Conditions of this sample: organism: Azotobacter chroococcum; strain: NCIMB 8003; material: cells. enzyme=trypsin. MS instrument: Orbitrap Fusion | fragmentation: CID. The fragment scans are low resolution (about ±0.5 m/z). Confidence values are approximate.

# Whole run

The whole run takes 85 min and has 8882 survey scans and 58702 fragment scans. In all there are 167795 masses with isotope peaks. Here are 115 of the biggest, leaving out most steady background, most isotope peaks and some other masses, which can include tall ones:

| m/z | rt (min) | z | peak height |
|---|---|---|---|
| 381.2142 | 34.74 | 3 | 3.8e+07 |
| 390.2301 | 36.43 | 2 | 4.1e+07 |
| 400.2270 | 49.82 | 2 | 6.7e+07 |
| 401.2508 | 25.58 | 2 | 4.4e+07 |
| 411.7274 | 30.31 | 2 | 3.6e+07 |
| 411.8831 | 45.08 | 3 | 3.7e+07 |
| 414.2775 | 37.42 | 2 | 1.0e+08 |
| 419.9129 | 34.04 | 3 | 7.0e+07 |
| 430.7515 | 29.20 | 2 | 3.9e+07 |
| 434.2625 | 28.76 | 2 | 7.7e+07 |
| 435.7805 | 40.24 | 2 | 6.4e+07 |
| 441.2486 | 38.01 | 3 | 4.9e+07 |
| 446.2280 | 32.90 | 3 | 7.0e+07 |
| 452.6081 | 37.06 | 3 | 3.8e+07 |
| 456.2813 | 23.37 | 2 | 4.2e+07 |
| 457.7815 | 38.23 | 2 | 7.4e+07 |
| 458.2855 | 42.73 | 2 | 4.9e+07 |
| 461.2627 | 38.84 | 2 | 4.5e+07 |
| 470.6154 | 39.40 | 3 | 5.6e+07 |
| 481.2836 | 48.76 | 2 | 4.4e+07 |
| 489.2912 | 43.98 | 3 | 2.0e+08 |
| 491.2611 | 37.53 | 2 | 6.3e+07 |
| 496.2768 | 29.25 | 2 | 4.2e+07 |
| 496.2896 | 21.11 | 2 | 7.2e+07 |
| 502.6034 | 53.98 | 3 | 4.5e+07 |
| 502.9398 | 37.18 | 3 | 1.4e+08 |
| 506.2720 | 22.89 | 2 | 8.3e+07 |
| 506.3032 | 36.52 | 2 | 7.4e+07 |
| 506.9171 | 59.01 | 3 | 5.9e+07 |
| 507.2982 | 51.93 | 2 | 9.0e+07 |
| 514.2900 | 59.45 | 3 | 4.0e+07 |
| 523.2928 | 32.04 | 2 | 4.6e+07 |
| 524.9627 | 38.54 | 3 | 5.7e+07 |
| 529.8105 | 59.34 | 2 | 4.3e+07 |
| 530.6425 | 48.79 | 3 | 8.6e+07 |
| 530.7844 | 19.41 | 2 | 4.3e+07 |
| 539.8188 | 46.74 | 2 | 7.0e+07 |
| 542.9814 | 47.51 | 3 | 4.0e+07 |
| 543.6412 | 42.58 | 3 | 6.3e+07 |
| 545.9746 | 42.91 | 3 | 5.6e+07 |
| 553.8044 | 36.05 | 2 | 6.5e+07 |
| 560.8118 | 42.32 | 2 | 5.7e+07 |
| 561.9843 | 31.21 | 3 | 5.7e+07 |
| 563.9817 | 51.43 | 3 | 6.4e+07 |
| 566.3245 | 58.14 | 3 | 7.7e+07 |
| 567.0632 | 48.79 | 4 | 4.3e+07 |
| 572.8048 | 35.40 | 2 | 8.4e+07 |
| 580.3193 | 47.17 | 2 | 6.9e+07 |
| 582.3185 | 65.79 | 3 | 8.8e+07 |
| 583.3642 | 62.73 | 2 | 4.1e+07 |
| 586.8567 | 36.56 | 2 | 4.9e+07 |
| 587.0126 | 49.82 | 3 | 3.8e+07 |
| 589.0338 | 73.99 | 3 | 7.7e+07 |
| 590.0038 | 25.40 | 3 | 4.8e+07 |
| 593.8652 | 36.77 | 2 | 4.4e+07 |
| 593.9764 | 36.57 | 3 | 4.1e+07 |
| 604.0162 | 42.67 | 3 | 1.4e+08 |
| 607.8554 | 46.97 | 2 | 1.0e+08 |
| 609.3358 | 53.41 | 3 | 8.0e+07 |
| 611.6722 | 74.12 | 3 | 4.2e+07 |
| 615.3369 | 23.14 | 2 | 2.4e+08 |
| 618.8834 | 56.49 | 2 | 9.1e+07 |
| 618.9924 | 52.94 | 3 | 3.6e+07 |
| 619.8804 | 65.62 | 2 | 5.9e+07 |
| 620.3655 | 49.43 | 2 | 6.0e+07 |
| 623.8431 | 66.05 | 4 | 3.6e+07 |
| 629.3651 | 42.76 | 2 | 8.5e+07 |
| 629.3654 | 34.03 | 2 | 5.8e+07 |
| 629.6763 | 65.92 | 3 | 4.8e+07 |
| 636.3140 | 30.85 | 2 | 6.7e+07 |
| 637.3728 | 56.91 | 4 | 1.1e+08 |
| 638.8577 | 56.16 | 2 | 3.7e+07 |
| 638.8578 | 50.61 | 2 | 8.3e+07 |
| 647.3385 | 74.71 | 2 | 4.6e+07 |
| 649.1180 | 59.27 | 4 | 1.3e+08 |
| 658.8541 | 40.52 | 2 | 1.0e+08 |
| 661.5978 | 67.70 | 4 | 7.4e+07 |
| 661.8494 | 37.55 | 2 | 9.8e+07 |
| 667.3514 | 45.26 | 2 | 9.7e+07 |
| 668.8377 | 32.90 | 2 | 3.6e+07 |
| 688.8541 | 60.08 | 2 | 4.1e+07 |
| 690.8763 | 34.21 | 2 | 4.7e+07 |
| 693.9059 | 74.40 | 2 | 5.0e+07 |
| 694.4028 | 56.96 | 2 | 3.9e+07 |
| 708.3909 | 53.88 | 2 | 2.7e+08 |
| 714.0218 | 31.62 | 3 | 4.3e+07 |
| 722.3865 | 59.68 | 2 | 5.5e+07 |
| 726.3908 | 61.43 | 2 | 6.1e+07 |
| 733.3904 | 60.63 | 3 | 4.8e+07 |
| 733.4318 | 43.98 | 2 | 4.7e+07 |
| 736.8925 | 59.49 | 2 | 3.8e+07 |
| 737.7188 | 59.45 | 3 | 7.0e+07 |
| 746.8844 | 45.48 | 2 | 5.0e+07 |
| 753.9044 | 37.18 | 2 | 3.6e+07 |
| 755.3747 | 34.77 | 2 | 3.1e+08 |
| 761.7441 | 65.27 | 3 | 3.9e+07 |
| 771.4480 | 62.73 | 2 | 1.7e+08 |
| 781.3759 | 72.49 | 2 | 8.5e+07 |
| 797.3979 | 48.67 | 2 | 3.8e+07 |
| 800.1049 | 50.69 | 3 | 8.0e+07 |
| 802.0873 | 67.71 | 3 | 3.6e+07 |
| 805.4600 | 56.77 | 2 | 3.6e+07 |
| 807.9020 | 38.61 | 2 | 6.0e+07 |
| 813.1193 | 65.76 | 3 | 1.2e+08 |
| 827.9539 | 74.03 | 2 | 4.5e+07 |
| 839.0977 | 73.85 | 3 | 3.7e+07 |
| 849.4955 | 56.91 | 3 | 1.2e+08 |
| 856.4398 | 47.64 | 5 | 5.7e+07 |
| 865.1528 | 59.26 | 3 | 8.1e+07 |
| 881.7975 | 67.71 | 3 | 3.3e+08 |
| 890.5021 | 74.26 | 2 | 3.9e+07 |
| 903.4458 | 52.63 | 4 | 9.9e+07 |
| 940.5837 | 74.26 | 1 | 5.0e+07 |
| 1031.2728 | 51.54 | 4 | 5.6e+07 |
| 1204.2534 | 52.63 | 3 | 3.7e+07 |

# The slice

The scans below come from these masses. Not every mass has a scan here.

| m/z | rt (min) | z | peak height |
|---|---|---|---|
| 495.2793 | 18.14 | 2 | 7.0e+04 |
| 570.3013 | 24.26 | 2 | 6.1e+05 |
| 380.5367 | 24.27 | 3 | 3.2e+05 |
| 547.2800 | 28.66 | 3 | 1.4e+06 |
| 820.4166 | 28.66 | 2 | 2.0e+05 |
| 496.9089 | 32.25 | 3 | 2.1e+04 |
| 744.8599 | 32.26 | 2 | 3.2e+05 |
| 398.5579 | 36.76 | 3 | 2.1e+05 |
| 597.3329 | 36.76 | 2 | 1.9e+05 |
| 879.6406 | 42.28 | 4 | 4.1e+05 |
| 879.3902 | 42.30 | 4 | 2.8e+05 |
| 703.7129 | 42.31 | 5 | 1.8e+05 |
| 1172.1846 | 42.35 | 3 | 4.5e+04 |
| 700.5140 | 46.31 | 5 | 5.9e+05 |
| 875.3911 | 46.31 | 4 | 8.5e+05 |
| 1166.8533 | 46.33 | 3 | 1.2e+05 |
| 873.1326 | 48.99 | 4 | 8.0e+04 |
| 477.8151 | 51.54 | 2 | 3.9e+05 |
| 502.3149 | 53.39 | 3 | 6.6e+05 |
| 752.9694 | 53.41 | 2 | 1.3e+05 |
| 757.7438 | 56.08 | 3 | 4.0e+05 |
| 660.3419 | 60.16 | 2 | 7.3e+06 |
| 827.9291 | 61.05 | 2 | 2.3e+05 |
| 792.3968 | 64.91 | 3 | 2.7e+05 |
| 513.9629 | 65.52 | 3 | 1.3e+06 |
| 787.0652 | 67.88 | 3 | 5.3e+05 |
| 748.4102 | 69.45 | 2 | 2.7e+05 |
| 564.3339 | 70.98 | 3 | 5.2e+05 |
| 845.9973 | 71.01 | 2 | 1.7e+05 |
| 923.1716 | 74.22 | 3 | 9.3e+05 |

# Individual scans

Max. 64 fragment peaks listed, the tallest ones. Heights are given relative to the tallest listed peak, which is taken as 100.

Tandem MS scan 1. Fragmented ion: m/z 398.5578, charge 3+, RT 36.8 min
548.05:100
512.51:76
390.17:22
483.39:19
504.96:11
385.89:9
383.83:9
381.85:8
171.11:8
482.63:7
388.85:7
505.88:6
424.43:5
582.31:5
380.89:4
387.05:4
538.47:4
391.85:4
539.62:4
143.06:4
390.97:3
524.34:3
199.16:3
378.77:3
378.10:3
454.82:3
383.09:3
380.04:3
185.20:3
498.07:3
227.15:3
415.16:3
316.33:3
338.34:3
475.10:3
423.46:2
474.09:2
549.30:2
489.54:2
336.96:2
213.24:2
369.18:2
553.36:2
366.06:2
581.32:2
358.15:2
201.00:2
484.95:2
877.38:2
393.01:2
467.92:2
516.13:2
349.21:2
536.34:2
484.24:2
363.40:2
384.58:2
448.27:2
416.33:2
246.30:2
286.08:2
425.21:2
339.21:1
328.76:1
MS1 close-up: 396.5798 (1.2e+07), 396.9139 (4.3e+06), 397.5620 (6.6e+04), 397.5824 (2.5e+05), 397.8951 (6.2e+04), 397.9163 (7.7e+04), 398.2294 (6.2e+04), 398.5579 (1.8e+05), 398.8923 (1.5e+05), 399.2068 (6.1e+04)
Marked peaks: 548.05 (y9²⁺); 512.51 (y8²⁺); 390.17 (y6²⁺); 171.11 (b2); 538.47 (y4); 143.06 (a2); 524.34 (b9²⁺); 454.82 (y7²⁺); 415.16 (b4)
What it could be:
- VADEIKIYDK, 99%

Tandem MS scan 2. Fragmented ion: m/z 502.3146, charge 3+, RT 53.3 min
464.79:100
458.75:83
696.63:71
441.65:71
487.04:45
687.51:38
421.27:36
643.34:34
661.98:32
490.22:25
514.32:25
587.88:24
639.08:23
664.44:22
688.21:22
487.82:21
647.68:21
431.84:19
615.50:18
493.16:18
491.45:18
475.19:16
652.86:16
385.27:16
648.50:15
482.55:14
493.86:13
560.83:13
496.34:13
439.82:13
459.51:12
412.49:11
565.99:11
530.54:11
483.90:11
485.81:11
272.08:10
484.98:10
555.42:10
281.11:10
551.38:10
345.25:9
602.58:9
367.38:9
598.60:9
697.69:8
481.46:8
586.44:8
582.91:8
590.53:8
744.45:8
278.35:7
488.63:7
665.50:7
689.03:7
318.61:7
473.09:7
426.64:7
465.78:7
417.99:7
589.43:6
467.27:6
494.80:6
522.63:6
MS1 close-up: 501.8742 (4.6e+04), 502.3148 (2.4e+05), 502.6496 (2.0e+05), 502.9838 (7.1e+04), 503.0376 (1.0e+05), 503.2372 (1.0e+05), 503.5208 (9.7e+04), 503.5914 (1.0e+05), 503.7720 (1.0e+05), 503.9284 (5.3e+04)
Marked peaks: 464.79 (y12³⁺); 696.63 (y12²⁺); 421.27 (y7²⁺); 643.34 (y5); 514.32 (y4); 664.44 (b6); 431.84 (b8²⁺); 385.27 (y3); 560.83 (b10²⁺); 272.08 (y2); 551.38 (b5); 598.60 (y10²⁺); 744.45 (y6); 665.50 (b6+i); 589.43 (y10-H2O²⁺)
What it could be:
- IPVKIIPTEELPR, 99%

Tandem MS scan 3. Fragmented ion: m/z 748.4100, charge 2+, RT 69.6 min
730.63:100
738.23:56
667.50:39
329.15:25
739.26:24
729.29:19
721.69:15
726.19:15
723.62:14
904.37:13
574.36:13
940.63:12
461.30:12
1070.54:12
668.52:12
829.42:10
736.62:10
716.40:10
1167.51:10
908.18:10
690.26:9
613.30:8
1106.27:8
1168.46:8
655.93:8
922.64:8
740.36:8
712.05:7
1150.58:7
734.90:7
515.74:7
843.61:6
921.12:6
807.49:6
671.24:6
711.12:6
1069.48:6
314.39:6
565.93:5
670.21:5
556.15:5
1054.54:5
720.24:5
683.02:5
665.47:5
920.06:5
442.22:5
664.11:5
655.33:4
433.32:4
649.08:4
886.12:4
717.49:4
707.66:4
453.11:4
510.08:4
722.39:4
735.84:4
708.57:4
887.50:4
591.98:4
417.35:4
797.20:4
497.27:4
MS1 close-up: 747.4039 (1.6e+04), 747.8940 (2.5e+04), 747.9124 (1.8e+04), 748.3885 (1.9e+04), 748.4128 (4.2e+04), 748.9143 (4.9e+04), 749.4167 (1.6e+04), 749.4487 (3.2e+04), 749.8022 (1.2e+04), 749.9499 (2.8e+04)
Marked peaks: 667.50 (y6); 329.15 (y3); 940.63 (y8); 668.52 (y6+i); 829.42 (b7); 716.40 (b6); 1167.51 (b10); 1168.46 (b10+i); 1150.58 (b10-NH3); 1069.48 (y9); 314.39 (b3); 1054.54 (b9); 442.22 (y4); 717.49 (b6+i); 591.98 (y10²⁺)
What it could be:
- EALLEC(cam)LPQLPGR, 99%

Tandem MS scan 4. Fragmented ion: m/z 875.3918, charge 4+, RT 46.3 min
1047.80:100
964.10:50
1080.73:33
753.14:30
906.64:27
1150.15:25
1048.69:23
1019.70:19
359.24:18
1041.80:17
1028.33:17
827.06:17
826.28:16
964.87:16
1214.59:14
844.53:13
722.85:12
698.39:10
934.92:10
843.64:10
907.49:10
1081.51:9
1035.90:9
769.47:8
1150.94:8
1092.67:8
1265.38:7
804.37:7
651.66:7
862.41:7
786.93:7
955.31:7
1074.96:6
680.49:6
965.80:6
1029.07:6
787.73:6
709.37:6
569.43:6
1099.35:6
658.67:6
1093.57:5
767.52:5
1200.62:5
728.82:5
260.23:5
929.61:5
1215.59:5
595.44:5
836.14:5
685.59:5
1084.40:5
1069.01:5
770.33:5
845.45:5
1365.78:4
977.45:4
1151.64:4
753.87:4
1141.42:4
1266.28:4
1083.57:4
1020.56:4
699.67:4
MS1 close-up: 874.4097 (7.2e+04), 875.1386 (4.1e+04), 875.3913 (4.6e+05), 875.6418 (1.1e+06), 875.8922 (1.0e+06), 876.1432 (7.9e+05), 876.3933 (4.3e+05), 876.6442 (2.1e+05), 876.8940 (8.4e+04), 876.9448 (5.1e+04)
Marked peaks: 1047.80 (y27³⁺); 964.10 (y16²⁺); 1080.73 (y28³⁺); 753.14 (y13²⁺); 906.64 (y15²⁺); 1150.15 (y19²⁺); 359.24 (b3); 1041.80 (b18²⁺ or y27-H2O³⁺); 1028.33 (y17²⁺); 826.28 (y14²⁺); 1214.59 (y20²⁺); 844.53 (b15²⁺); 722.85 (b13²⁺ or y18-H2O³⁺); 698.39 (b6); 769.47 (b7); 1092.67 (y18²⁺); 786.93 (b14²⁺); 680.49 (b6-H2O); 709.37 (y12²⁺); 569.43 (b5); 1200.62 (b11); 260.23 (b2); 770.33 (b7+i); 1365.78 (y23²⁺)
What it could be:
- MKVPLEANSTEDEQDC(cam)FSDNTHNAHFYNGK, 99%

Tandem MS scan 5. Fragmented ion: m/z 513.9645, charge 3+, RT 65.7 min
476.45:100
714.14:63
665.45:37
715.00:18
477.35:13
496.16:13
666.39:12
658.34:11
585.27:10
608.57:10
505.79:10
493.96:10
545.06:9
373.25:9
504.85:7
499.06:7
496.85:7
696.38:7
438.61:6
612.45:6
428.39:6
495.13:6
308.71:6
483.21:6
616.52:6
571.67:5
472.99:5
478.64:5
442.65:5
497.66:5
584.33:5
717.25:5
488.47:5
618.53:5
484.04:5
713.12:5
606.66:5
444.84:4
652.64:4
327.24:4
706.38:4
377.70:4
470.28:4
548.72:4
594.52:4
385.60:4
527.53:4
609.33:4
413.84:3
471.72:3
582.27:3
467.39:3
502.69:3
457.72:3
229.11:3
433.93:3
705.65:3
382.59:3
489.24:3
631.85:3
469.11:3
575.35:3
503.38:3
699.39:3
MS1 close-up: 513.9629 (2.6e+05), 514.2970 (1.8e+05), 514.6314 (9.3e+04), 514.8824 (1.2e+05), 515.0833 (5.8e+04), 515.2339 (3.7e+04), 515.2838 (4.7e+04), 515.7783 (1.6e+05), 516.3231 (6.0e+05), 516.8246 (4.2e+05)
Marked peaks: 476.45 (y12³⁺); 714.14 (y12²⁺); 665.45 (y11²⁺); 608.57 (y10²⁺); 373.25 (y3); 696.38 (b6); 616.52 (y5); 582.27 (b5)
What it could be:
- LPNWANLDKDLLK, 99%

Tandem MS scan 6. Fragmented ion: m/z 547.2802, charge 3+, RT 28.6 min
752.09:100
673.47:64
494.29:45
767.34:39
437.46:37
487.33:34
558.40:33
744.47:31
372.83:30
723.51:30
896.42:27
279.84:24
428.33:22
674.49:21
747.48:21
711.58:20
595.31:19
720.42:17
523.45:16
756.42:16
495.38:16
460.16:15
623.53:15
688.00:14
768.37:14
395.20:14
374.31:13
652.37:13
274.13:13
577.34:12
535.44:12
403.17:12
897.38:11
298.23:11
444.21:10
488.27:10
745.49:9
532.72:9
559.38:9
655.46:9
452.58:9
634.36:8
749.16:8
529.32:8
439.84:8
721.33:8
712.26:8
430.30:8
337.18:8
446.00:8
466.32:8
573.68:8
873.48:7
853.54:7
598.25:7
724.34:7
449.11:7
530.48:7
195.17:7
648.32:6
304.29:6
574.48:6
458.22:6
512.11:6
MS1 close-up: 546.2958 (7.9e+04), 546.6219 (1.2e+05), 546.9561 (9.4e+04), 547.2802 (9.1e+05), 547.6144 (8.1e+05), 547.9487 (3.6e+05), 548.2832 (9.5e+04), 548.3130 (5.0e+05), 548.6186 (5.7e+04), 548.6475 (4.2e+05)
Marked peaks: 752.09 (y15²⁺); 673.47 (y6); 494.29 (b5); 767.34 (b8); 437.46 (y8²⁺); 487.33 (y4); 558.40 (y5); 744.47 (y7); 372.83 (y7²⁺); 723.51 (y14²⁺); 896.42 (b9); 279.84 (y5²⁺); 674.49 (y6+i); 747.48 (b15²⁺); 595.31 (b6); 523.45 (y10²⁺); 495.38 (b5+i); 623.53 (y12²⁺); 688.00 (y13²⁺); 768.37 (b8+i); 395.20 (b4); 374.31 (y3); 652.37 (b7); 577.34 (b6-H2O or b12²⁺); 897.38 (b9+i); 298.23 (b6²⁺); 488.27 (y4+i); 745.49 (y7+i); 532.72 (b11-H2O²⁺); 559.38 (y5+i); 655.46 (y6-H2O); 439.84 (b9-H2O²⁺); 337.18 (y6²⁺); 466.32 (a5); 573.68 (y11²⁺); 873.48 (y8); 195.17 (b2)
What it could be:
- HGAEVTGDEADALRAK, 99%

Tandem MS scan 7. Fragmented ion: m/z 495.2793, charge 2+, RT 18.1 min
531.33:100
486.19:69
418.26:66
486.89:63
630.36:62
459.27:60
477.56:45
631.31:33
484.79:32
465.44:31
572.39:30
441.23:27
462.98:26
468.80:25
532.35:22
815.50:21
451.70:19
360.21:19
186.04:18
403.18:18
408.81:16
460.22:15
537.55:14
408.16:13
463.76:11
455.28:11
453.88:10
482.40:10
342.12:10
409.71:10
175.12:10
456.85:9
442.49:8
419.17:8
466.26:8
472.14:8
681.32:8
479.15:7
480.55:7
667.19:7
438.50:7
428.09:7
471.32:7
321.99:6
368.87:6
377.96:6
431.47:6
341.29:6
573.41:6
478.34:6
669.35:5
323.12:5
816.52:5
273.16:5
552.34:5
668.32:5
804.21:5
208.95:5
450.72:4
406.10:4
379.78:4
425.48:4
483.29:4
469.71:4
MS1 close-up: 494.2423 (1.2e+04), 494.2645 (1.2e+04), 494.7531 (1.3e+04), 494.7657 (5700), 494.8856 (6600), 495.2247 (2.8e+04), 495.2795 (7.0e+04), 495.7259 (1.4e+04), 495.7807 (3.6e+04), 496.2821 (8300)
Marked peaks: 531.33 (y5); 486.19 (parent-H2O²⁺); 418.26 (y4); 630.36 (y6); 459.27 (b5); 631.31 (y6+i); 572.39 (b6); 441.23 (b5-H2O); 532.35 (y5+i); 815.50 (y8 or b9); 451.70 (y9²⁺); 360.21 (b4); 460.22 (b5+i); 342.12 (b4-H2O); 175.12 (b2 or y1); 419.17 (y4+i); 573.41 (b6+i); 273.16 (y2-NH3); 379.78 (y7²⁺)
What it could be:
- SSGKVIGADR, 99%

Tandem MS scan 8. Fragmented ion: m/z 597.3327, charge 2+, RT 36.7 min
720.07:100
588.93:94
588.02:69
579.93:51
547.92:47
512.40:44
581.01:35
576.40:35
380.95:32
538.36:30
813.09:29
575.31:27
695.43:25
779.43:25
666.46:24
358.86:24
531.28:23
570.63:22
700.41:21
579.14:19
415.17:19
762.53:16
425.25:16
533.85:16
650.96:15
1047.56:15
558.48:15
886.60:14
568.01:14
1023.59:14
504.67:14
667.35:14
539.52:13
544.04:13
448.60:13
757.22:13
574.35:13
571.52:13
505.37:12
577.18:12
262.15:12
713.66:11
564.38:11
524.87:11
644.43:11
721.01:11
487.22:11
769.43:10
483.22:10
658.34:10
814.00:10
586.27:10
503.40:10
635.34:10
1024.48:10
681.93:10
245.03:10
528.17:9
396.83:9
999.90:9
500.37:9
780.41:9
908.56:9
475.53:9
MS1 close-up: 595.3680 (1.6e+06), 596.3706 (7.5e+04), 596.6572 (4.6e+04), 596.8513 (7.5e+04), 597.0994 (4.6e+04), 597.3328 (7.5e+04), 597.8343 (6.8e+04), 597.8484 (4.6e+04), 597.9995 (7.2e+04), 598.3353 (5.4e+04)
The same neutral mass as scan 1, in a different charge state and at about the same time. The peaks in common include scan 1's b4, y4, y8²⁺ and y9²⁺.
Marked peaks: 588.02 (parent-H2O²⁺); 547.92 (y9²⁺); 512.40 (y8²⁺); 538.36 (y4); 779.43 (y6); 666.46 (y5); 415.17 (b4); 762.53 (y6-NH3); 425.25 (y3); 1047.56 (b9); 1023.59 (y8); 539.52 (y4+i); 262.15 (y2); 769.43 (b7); 1024.48 (y8+i); 780.41 (y6+i); 908.56 (y7)
What it could be:
- VADEIKIYDK, 99%

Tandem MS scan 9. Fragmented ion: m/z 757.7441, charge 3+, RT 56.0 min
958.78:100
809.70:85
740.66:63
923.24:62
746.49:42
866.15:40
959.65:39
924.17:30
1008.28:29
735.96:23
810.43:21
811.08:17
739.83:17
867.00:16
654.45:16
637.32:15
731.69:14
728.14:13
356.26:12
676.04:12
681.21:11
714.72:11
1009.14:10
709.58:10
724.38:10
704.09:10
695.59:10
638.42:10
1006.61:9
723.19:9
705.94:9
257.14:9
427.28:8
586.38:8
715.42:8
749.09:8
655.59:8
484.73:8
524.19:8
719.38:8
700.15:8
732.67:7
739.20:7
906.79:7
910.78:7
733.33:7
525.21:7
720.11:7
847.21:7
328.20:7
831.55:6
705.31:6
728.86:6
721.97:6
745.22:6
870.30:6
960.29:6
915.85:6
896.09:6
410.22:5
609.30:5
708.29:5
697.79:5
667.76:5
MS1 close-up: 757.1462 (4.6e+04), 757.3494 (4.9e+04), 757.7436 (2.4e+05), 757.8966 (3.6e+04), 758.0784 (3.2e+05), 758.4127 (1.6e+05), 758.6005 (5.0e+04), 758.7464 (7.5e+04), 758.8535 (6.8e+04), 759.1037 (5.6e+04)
Marked peaks: 958.78 (y17²⁺); 809.70 (y14²⁺); 923.24 (y16²⁺); 866.15 (y15²⁺); 1008.28 (y18²⁺); 356.26 (b4); 724.38 (y12²⁺); 257.14 (b3); 427.28 (b5); 524.19 (b6-NH3)
What it could be:
- AGQVANINGSPWVIQKAEFNK, 90%

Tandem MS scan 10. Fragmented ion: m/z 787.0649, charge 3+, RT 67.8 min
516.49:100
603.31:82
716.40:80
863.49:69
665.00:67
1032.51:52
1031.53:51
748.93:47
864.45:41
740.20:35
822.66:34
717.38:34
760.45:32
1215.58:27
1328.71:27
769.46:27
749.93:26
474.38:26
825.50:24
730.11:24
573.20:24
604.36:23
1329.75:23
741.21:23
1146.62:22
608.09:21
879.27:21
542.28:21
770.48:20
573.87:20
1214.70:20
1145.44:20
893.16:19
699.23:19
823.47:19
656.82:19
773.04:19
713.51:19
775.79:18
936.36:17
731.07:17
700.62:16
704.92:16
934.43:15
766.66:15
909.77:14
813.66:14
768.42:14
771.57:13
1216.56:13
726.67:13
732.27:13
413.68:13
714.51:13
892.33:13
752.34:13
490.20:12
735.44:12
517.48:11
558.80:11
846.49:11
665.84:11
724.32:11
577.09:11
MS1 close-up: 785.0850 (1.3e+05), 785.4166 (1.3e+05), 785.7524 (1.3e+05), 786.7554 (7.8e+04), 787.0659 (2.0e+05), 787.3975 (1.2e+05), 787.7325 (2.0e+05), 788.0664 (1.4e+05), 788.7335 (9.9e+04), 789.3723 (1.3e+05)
Marked peaks: 516.49 (y9²⁺); 603.31 (y5); 716.40 (y6); 863.49 (y7); 665.00 (b12²⁺); 1031.53 (y9); 748.93 (b14²⁺); 864.45 (y7+i); 822.66 (b15²⁺); 717.38 (y6+i); 1328.71 (b12); 474.38 (y4); 730.11 (y13²⁺); 604.36 (y5+i); 1329.75 (b12+i); 608.09 (b11²⁺); 879.27 (b16²⁺); 1214.70 (b11); 713.51 (b13²⁺); 934.43 (y8); 892.33 (y16²⁺); 490.20 (b4); 846.49 (y7-NH3)
What it could be:
- MGWDSPVKDVVNPAFIEQNGR, 99%

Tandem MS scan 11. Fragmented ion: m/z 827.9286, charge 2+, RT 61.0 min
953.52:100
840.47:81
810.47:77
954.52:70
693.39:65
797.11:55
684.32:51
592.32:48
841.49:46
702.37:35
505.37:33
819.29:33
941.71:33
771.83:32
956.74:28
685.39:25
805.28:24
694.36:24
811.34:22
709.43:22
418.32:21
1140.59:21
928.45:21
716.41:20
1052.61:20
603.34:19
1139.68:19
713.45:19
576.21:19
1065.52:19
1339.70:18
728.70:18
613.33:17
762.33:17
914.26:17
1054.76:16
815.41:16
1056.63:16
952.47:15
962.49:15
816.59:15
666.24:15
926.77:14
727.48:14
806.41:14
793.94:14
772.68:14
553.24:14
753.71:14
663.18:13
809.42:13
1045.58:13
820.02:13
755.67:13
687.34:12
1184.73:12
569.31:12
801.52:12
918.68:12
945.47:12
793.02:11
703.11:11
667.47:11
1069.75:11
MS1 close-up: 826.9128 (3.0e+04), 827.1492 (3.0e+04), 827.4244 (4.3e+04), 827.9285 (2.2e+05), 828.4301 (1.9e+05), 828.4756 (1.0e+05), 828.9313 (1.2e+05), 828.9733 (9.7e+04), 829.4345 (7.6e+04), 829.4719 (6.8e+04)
Marked peaks: 953.52 (y9); 840.47 (y8); 954.52 (y9+i); 693.39 (y7); 684.32 (b7-H2O); 592.32 (y6); 841.49 (y8+i); 702.37 (b7); 505.37 (y5); 819.29 (parent-H2O²⁺); 771.83 (y15²⁺); 685.39 (b7-H2O+i); 694.36 (y7+i); 418.32 (y4); 1052.61 (y10); 603.34 (b6); 1139.68 (y11); 815.41 (b8); 962.49 (b9); 1045.58 (b10-H2O)
What it could be:
- LSEDASVLFTSSSVGR, 70%
- LSEDASVIFTSSSVGR, 25%

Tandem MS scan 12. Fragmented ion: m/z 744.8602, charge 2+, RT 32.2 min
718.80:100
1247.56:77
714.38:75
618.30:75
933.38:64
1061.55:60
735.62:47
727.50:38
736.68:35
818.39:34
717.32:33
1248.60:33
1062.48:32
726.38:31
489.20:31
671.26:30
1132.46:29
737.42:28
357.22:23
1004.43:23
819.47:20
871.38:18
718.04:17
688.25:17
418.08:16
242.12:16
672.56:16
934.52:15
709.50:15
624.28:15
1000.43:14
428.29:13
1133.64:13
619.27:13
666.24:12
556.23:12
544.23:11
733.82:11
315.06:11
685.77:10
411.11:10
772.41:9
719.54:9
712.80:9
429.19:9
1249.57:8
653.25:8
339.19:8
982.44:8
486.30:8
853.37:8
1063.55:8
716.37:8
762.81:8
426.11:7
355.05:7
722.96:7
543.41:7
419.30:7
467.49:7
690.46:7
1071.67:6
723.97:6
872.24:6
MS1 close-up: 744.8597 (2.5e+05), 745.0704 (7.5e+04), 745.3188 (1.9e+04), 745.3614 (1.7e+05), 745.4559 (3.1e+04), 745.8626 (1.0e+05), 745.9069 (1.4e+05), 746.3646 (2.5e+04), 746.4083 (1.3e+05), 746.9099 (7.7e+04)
Marked peaks: 1247.56 (y12); 618.30 (y5); 933.38 (y8); 1061.55 (y10); 735.62 (parent-H2O²⁺); 818.39 (y7); 717.32 (y6); 1248.60 (y12+i); 1062.48 (y10+i); 489.20 (y4); 671.26 (b7); 1132.46 (y11); 357.22 (b3); 1004.43 (y9); 819.47 (y7+i); 871.38 (b9); 688.25 (y13²⁺); 418.08 (y3); 242.12 (b2); 934.52 (y8+i); 624.28 (y12²⁺); 1000.43 (b10); 428.29 (b4); 1133.64 (y11+i); 619.27 (y5+i); 556.23 (b6); 411.11 (b4-NH3); 772.41 (b8); 653.25 (b7-H2O); 339.19 (b3-H2O); 982.44 (b10-H2O); 853.37 (b9-H2O); 872.24 (b9+i)
What it could be:
- LQDAGADTVEANER, 99%

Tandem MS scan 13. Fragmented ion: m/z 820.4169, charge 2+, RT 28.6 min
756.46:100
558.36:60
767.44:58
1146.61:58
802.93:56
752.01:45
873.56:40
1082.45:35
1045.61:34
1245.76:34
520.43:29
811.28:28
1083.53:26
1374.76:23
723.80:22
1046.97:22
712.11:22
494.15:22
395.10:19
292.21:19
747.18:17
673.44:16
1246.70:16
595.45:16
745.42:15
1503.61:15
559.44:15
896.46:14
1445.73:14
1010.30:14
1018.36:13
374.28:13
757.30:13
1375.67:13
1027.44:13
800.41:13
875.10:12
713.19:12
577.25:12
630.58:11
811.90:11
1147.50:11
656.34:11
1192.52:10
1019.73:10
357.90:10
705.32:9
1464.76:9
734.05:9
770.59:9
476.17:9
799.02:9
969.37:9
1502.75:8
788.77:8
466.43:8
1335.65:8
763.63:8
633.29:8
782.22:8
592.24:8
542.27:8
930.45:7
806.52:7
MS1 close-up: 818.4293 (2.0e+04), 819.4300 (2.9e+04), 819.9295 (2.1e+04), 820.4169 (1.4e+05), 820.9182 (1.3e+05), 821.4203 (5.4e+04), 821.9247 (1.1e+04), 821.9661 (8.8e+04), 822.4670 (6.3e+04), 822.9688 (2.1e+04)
The same neutral mass as scan 6, at another charge and at about the same time. Shared peaks include that scan's b6, b8, b9, y3, y5, y6, y8 and y15²⁺.
Marked peaks: 558.36 (y5); 767.44 (b8); 1146.61 (y11); 752.01 (y15²⁺); 873.56 (y8); 1082.45 (b11); 1045.61 (y10); 1245.76 (y12); 811.28 (parent-H2O²⁺); 1083.53 (b11+i); 1374.76 (y13); 712.11 (b14²⁺); 494.15 (b5); 395.10 (b4); 673.44 (y6); 1246.70 (y12+i); 595.45 (b6); 559.44 (y5+i); 896.46 (b9); 1445.73 (y14); 374.28 (y3); 1375.67 (y13+i); 577.25 (b6-H2O); 1147.50 (y11+i); 656.34 (y6-NH3); 476.17 (b5-H2O); 1502.75 (y15); 466.43 (a5)
What it could be:
- HGAEVTGDEADALRAK, 99%

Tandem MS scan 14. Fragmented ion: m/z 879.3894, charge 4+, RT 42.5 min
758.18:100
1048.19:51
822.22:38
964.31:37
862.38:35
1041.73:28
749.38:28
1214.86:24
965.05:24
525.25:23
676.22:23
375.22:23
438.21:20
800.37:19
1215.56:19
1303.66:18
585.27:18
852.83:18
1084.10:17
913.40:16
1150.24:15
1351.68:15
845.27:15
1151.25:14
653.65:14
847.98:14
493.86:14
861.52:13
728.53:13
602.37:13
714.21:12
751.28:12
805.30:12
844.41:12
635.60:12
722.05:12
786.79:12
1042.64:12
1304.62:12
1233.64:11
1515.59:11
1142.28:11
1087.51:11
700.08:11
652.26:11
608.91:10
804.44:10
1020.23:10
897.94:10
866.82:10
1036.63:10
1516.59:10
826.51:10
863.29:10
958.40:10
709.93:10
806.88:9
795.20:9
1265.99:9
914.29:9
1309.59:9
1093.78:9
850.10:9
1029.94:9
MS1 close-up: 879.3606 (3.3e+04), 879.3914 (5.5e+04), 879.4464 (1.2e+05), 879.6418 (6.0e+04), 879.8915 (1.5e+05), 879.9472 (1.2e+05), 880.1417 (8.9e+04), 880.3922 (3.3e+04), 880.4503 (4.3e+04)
Compared with scan 4, the neutral mass is about 15.99 Da heavier. Recurring here: scan 4's y14²⁺, y16²⁺ and y19²⁺. Moved by the same mass, divided by the ion's charge: that scan's b3 to 375.22, b5 to 585.27, b6 to 714.21, b14²⁺ to 795.20, b15²⁺ to 852.83.
Marked peaks: 964.31 (y16²⁺); 1214.86 (y20²⁺ or b21²⁺); 375.22 (b3); 1303.66 (a12); 585.27 (b5); 852.83 (b15²⁺); 1150.24 (y19²⁺); 493.86 (b9²⁺); 714.21 (b6); 1087.51 (y9 or b10); 608.91 (b11²⁺); 826.51 (y14²⁺); 795.20 (b14²⁺)
What it could be:
- M(ox)KVPLEANSTEDEQDC(cam)FSDNTHNAHFYNGK, 90%

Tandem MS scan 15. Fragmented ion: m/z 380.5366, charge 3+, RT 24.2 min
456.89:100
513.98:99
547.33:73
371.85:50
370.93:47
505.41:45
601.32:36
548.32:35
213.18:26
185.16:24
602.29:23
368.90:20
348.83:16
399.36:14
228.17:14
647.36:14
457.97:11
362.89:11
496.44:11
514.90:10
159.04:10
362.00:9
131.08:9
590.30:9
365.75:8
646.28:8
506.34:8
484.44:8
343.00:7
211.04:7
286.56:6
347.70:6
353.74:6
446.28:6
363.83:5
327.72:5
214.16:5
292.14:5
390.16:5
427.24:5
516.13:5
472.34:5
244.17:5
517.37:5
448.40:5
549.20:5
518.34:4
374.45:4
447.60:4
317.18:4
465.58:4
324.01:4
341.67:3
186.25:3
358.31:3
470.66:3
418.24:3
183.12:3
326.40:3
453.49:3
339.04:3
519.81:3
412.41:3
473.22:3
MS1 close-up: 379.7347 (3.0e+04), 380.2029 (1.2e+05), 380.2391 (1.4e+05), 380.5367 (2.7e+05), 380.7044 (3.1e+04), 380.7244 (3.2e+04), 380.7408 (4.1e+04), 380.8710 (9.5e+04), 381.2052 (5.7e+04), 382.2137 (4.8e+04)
Marked peaks: 456.89 (y8²⁺); 513.98 (y9²⁺); 348.83 (y6²⁺); 399.36 (y7²⁺); 228.17 (b2); 159.04 (y3²⁺); 446.28 (y4); 317.18 (y3)
What it could be:
- LNDTLHEAAR, 99%

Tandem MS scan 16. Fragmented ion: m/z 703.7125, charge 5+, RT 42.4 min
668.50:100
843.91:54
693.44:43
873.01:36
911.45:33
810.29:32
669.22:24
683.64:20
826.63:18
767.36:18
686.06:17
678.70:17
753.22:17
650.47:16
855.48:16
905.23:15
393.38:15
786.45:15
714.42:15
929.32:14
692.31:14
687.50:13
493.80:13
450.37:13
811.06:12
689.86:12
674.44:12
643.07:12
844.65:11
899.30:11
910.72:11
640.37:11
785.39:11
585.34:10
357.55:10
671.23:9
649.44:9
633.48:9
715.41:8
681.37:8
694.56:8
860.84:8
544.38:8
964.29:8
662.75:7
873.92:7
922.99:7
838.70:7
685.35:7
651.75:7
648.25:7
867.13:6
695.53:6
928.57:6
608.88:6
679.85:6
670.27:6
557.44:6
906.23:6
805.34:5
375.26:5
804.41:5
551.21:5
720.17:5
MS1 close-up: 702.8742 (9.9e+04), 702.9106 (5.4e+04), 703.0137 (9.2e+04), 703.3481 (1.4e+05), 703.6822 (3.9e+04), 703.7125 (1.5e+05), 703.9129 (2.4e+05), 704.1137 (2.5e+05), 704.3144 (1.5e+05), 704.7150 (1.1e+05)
The same neutral mass as scan 14, at another charge and at about the same time. The peaks in common include that scan's b3, b5, b6, b9²⁺, b11²⁺ and y14²⁺.
Marked peaks: 873.01 (y22³⁺); 810.29 (y20³⁺); 826.63 (y14²⁺); 767.36 (b7-H2O or y19³⁺); 393.38 (b7²⁺); 714.42 (b6); 493.80 (b9²⁺); 450.37 (b8²⁺); 899.30 (b8); 785.39 (b7); 585.34 (b5); 715.41 (b6+i); 608.88 (b11²⁺); 375.26 (b3)
What it could be:
- M(ox)KVPLEANSTEDEQDC(cam)FSDNTHNAHFYNGK, 99%

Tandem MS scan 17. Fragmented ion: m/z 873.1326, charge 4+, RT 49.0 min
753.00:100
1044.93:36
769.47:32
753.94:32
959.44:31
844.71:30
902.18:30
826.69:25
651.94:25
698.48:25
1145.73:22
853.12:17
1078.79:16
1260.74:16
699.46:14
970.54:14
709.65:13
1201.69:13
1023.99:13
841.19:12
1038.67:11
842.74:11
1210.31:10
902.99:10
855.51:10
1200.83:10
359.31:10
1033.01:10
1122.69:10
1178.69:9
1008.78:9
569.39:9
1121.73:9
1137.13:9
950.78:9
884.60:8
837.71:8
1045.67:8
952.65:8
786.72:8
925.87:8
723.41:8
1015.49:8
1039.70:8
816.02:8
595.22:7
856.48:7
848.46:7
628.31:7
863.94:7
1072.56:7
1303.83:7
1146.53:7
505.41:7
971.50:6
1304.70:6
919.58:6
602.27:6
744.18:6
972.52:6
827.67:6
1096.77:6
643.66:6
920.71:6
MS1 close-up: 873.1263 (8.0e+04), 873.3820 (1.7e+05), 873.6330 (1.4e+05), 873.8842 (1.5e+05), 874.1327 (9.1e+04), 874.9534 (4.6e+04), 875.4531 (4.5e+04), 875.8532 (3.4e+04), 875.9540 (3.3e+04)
Relative to scan 4, this peptide measures about 9.04 Da lighter. Recurring here: that scan's b3, b5, b6, b7, b15²⁺, y12²⁺, y13²⁺ and y14²⁺. Shifted by that mass, divided by the ion's charge: that scan's y15²⁺ to 902.18, y16²⁺ to 959.44, y19²⁺ to 1145.73, y20²⁺ to 1210.31.
Marked peaks: 753.00 (y13²⁺); 769.47 (b7); 959.44 (y16²⁺); 844.71 (b15²⁺); 902.18 (y15²⁺); 826.69 (y14²⁺); 651.94 (y11²⁺); 698.48 (b6); 1145.73 (y19²⁺); 1260.74 (y21²⁺); 699.46 (b6+i); 970.54 (b9); 709.65 (y12²⁺); 1210.31 (y20²⁺); 855.51 (a8); 359.31 (b3); 569.39 (b5); 952.65 (b9-H2O); 628.31 (y5); 971.50 (b9+i)
What it could be:
- MKVPLEANSTEDEQDC(triox)FSDNTHNAHFYNGK, 85%

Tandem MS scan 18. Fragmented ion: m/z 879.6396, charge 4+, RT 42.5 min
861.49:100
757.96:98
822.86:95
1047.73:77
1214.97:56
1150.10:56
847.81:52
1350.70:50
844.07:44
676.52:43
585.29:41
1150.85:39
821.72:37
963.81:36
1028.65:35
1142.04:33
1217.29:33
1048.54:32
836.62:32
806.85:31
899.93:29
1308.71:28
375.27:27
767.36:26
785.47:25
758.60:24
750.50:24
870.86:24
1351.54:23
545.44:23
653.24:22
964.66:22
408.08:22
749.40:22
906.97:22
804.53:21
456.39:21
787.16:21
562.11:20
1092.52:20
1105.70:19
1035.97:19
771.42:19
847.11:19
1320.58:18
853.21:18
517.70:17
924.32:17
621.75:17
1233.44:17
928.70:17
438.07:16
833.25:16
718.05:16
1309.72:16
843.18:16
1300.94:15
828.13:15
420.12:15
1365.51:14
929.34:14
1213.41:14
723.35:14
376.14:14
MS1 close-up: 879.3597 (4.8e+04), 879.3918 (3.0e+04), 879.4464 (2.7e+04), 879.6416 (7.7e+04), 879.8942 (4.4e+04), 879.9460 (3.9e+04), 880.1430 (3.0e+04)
Marked peaks: 1214.97 (y20²⁺ or b21²⁺); 585.29 (b5); 1150.85 (y19²⁺); 1028.65 (y17²⁺); 375.27 (b3); 767.36 (b7-H2O or y19³⁺); 785.47 (b7); 749.40 (y6-NH3); 906.97 (y15²⁺)
What it could be:
- M(ox)KVPLEANSTEDEQDC(cam)FSDNTHNAHFYDGK, 45%
- M(ox)KVPLEANSTEDEQDC(cam)FSDNTHNAHFYNGK isolated at M+1, 30%
- M(ox)KVPLEANSTEDEQDC(cam)FSDNTHNAHFYN(deam)GK, 10%

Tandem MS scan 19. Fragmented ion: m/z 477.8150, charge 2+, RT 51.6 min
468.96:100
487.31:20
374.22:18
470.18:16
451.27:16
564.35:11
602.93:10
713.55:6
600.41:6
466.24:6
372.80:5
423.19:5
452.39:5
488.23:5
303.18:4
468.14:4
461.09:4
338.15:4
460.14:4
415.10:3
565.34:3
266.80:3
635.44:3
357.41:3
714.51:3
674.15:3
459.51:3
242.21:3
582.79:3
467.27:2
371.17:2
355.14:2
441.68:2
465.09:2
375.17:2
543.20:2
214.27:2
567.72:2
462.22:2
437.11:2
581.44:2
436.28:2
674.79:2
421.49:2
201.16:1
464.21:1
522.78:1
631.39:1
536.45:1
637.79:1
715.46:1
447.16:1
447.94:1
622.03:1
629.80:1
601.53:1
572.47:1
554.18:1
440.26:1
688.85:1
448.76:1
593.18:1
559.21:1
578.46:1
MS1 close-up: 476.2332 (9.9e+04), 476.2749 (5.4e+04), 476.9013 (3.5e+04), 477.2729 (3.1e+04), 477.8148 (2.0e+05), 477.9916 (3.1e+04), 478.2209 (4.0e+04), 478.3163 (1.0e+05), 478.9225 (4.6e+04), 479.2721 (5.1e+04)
Marked peaks: 468.96 (parent-H2O²⁺); 487.31 (y4); 374.22 (y3); 451.27 (b4-NH3); 564.35 (b5-NH3); 713.55 (y6); 600.41 (y5); 452.39 (b4-NH3+i); 488.23 (y4+i); 303.18 (y2); 338.15 (b3-NH3); 565.34 (b5-NH3+i); 635.44 (b6-NH3); 714.51 (y6+i); 242.21 (b2); 355.14 (b3); 375.17 (y3+i); 601.53 (y5+i)
What it could be:
- QILLLAQR, 99%

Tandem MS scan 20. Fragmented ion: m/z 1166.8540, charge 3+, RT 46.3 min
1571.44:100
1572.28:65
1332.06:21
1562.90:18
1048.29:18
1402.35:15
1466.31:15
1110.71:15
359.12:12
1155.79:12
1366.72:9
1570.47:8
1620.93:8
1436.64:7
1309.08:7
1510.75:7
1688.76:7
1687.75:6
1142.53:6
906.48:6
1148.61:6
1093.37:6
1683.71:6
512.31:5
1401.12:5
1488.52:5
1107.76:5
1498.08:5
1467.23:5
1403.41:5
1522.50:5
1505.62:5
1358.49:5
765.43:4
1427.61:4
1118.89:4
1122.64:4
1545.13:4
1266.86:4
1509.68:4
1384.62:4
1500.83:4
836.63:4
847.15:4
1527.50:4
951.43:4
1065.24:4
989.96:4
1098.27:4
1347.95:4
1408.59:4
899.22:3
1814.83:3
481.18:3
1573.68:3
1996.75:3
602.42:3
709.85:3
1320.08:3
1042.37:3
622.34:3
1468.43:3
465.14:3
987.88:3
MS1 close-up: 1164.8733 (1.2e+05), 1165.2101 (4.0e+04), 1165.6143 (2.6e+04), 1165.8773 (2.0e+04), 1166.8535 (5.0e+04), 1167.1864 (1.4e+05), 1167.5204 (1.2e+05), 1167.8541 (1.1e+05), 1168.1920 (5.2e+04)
Marked peaks: 1332.06 (b23²⁺); 359.12 (b3); 1155.79 (b20²⁺); 1688.76 (b15+i); 1687.75 (b15); 906.48 (y15²⁺); 1401.12 (y24²⁺); 765.43 (y6); 1509.68 (b26²⁺); 481.18 (y4)
What it could be:
- MKVPLEANSTEDEQDC(cam)FSDNTHNAHFYNGK, 90%

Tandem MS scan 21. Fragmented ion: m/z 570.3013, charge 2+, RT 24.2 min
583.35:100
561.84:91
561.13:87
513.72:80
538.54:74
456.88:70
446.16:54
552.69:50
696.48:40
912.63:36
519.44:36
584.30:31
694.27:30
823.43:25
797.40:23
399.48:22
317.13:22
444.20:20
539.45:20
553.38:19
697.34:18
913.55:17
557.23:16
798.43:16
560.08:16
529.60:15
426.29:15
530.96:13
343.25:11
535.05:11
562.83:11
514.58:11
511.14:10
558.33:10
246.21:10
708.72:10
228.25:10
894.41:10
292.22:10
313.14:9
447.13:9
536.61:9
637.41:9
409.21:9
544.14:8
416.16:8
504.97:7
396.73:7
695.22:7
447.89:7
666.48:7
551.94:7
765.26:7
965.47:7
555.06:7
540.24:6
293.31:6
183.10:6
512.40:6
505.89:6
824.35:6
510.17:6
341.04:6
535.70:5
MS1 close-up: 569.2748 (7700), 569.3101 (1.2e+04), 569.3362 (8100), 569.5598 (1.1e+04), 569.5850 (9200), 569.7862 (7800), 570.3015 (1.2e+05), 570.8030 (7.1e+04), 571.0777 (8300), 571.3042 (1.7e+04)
Same neutral mass as scan 15, in a different charge state and at about the same time. The peaks in common include that scan's b2, y3, y4, y7²⁺, y8²⁺ and y9²⁺.
Marked peaks: 583.35 (y5); 561.13 (parent-H2O²⁺); 513.72 (y9²⁺); 456.88 (y8²⁺); 446.16 (y4); 696.48 (y6); 912.63 (y8); 584.30 (y5+i); 694.27 (b6); 823.43 (b7); 797.40 (y7); 399.48 (y7²⁺); 317.13 (y3); 444.20 (b4); 697.34 (y6+i); 913.55 (y8+i); 557.23 (b5); 426.29 (b4-H2O); 343.25 (b3); 246.21 (y2); 228.25 (b2); 894.41 (b8); 292.22 (y5²⁺); 447.13 (y4+i); 416.16 (a4); 695.22 (b6+i); 666.48 (a6); 965.47 (b9); 824.35 (b7+i)
What it could be:
- LNDTLHEAAR, 99%

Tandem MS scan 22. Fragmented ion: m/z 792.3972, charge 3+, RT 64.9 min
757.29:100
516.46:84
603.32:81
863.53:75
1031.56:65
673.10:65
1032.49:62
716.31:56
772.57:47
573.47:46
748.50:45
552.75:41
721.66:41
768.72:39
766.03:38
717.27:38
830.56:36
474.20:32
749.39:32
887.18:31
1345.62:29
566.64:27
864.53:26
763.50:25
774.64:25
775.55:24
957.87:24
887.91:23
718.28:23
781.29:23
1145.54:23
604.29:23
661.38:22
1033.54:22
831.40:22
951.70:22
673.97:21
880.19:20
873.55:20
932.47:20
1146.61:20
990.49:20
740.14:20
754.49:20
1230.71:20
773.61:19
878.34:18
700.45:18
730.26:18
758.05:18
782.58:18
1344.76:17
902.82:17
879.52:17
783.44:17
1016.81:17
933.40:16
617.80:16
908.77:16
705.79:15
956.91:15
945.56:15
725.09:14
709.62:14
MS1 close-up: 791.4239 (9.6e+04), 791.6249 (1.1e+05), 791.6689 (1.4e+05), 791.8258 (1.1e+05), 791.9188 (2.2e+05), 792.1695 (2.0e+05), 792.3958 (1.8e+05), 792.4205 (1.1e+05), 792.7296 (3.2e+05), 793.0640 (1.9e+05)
Relative to scan 10, this peptide measures about 16.00 Da heavier. The peaks in common include that scan's y4, y5, y6, y7 and y9. Moved by the same mass, divided by the ion's charge: that scan's b11 to 1230.71, b12 to 1344.76, b12²⁺ to 673.10, b13²⁺ to 721.66, b14²⁺ to 757.29.
Marked peaks: 757.29 (b14²⁺); 603.32 (y5); 863.53 (y7); 1031.56 (y9); 673.10 (b12²⁺); 716.31 (y6); 573.47 (y10²⁺); 721.66 (b13²⁺); 830.56 (b15²⁺); 474.20 (y4); 887.18 (b16²⁺); 864.53 (y7+i); 1145.54 (y10); 604.29 (y5+i); 951.70 (b17²⁺); 1146.61 (y10+i); 1230.71 (b11); 1344.76 (b12)
What it could be:
- M(ox)GWDSPVKDVVNPAFIEQNGR, 98%

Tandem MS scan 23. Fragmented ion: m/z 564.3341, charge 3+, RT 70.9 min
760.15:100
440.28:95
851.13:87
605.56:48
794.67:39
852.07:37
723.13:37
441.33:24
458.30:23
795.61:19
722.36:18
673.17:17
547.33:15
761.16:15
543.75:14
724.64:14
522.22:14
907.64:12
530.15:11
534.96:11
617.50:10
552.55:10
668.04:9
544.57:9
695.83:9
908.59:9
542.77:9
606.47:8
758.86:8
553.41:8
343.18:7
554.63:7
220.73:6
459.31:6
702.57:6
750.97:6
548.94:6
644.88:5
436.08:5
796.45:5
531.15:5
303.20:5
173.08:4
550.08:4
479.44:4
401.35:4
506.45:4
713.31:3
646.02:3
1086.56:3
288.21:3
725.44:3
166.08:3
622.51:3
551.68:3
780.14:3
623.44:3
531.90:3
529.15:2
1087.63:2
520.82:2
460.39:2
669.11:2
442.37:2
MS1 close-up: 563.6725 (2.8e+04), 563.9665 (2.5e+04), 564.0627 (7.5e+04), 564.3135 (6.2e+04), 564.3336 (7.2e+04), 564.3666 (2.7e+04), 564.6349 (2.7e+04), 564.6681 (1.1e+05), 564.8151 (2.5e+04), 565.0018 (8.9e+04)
Marked peaks: 760.15 (y13²⁺); 440.28 (y4-H2O); 605.56 (y5); 441.33 (y4-H2O+i); 458.30 (y4); 543.75 (b10²⁺); 724.64 (y12²⁺); 534.96 (b10-H2O²⁺); 617.50 (b11²⁺); 668.04 (y11²⁺); 606.47 (y5+i); 758.86 (b14²⁺); 459.31 (y4+i); 702.57 (b13²⁺); 303.20 (y5²⁺); 173.08 (b2); 479.44 (b9²⁺); 401.35 (y3); 1086.56 (b10); 288.21 (y2); 1087.63 (b10+i)
What it could be:
- TAALRPIFSEFGLIR, 99%

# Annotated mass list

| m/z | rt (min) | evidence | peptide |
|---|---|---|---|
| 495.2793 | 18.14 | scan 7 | SSGKVIGADR |
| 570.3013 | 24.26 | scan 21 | LNDTLHEAAR |
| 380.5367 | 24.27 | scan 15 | LNDTLHEAAR |
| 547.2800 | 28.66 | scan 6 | HGAEVTGDEADALRAK |
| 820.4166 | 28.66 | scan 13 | HGAEVTGDEADALRAK |
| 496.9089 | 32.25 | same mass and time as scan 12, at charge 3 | LQDAGADTVEANER |
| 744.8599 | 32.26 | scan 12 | LQDAGADTVEANER |
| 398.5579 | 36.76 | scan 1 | VADEIKIYDK |
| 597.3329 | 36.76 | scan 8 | VADEIKIYDK |
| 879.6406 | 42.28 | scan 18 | M(ox)KVPLEANSTEDEQDC(cam)FSDNTHNAHFYDGK (only a guess) |
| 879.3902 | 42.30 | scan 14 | M(ox)KVPLEANSTEDEQDC(cam)FSDNTHNAHFYNGK |
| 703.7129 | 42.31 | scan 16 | M(ox)KVPLEANSTEDEQDC(cam)FSDNTHNAHFYNGK |
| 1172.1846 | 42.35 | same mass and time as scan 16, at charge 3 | M(ox)KVPLEANSTEDEQDC(cam)FSDNTHNAHFYNGK |
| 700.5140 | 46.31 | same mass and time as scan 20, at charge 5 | MKVPLEANSTEDEQDC(cam)FSDNTHNAHFYNGK |
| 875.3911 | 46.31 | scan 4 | MKVPLEANSTEDEQDC(cam)FSDNTHNAHFYNGK |
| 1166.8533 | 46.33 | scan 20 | MKVPLEANSTEDEQDC(cam)FSDNTHNAHFYNGK |
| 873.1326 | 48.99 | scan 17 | MKVPLEANSTEDEQDC(triox)FSDNTHNAHFYNGK |
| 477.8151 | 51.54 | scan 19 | QILLLAQR |
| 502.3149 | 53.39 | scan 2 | IPVKIIPTEELPR |
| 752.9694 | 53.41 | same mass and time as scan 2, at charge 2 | IPVKIIPTEELPR |
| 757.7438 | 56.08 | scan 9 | AGQVANINGSPWVIQKAEFNK |
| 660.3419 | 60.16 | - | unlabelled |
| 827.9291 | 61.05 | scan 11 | LSEDASVLFTSSSVGR (I or L uncertain) |
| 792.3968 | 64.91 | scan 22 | M(ox)GWDSPVKDVVNPAFIEQNGR |
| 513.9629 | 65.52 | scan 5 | LPNWANLDKDLLK |
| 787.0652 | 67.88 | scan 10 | MGWDSPVKDVVNPAFIEQNGR |
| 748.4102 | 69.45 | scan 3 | EALLEC(cam)LPQLPGR |
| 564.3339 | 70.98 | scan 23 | TAALRPIFSEFGLIR |
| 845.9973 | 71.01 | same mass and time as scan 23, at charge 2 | TAALRPIFSEFGLIR |
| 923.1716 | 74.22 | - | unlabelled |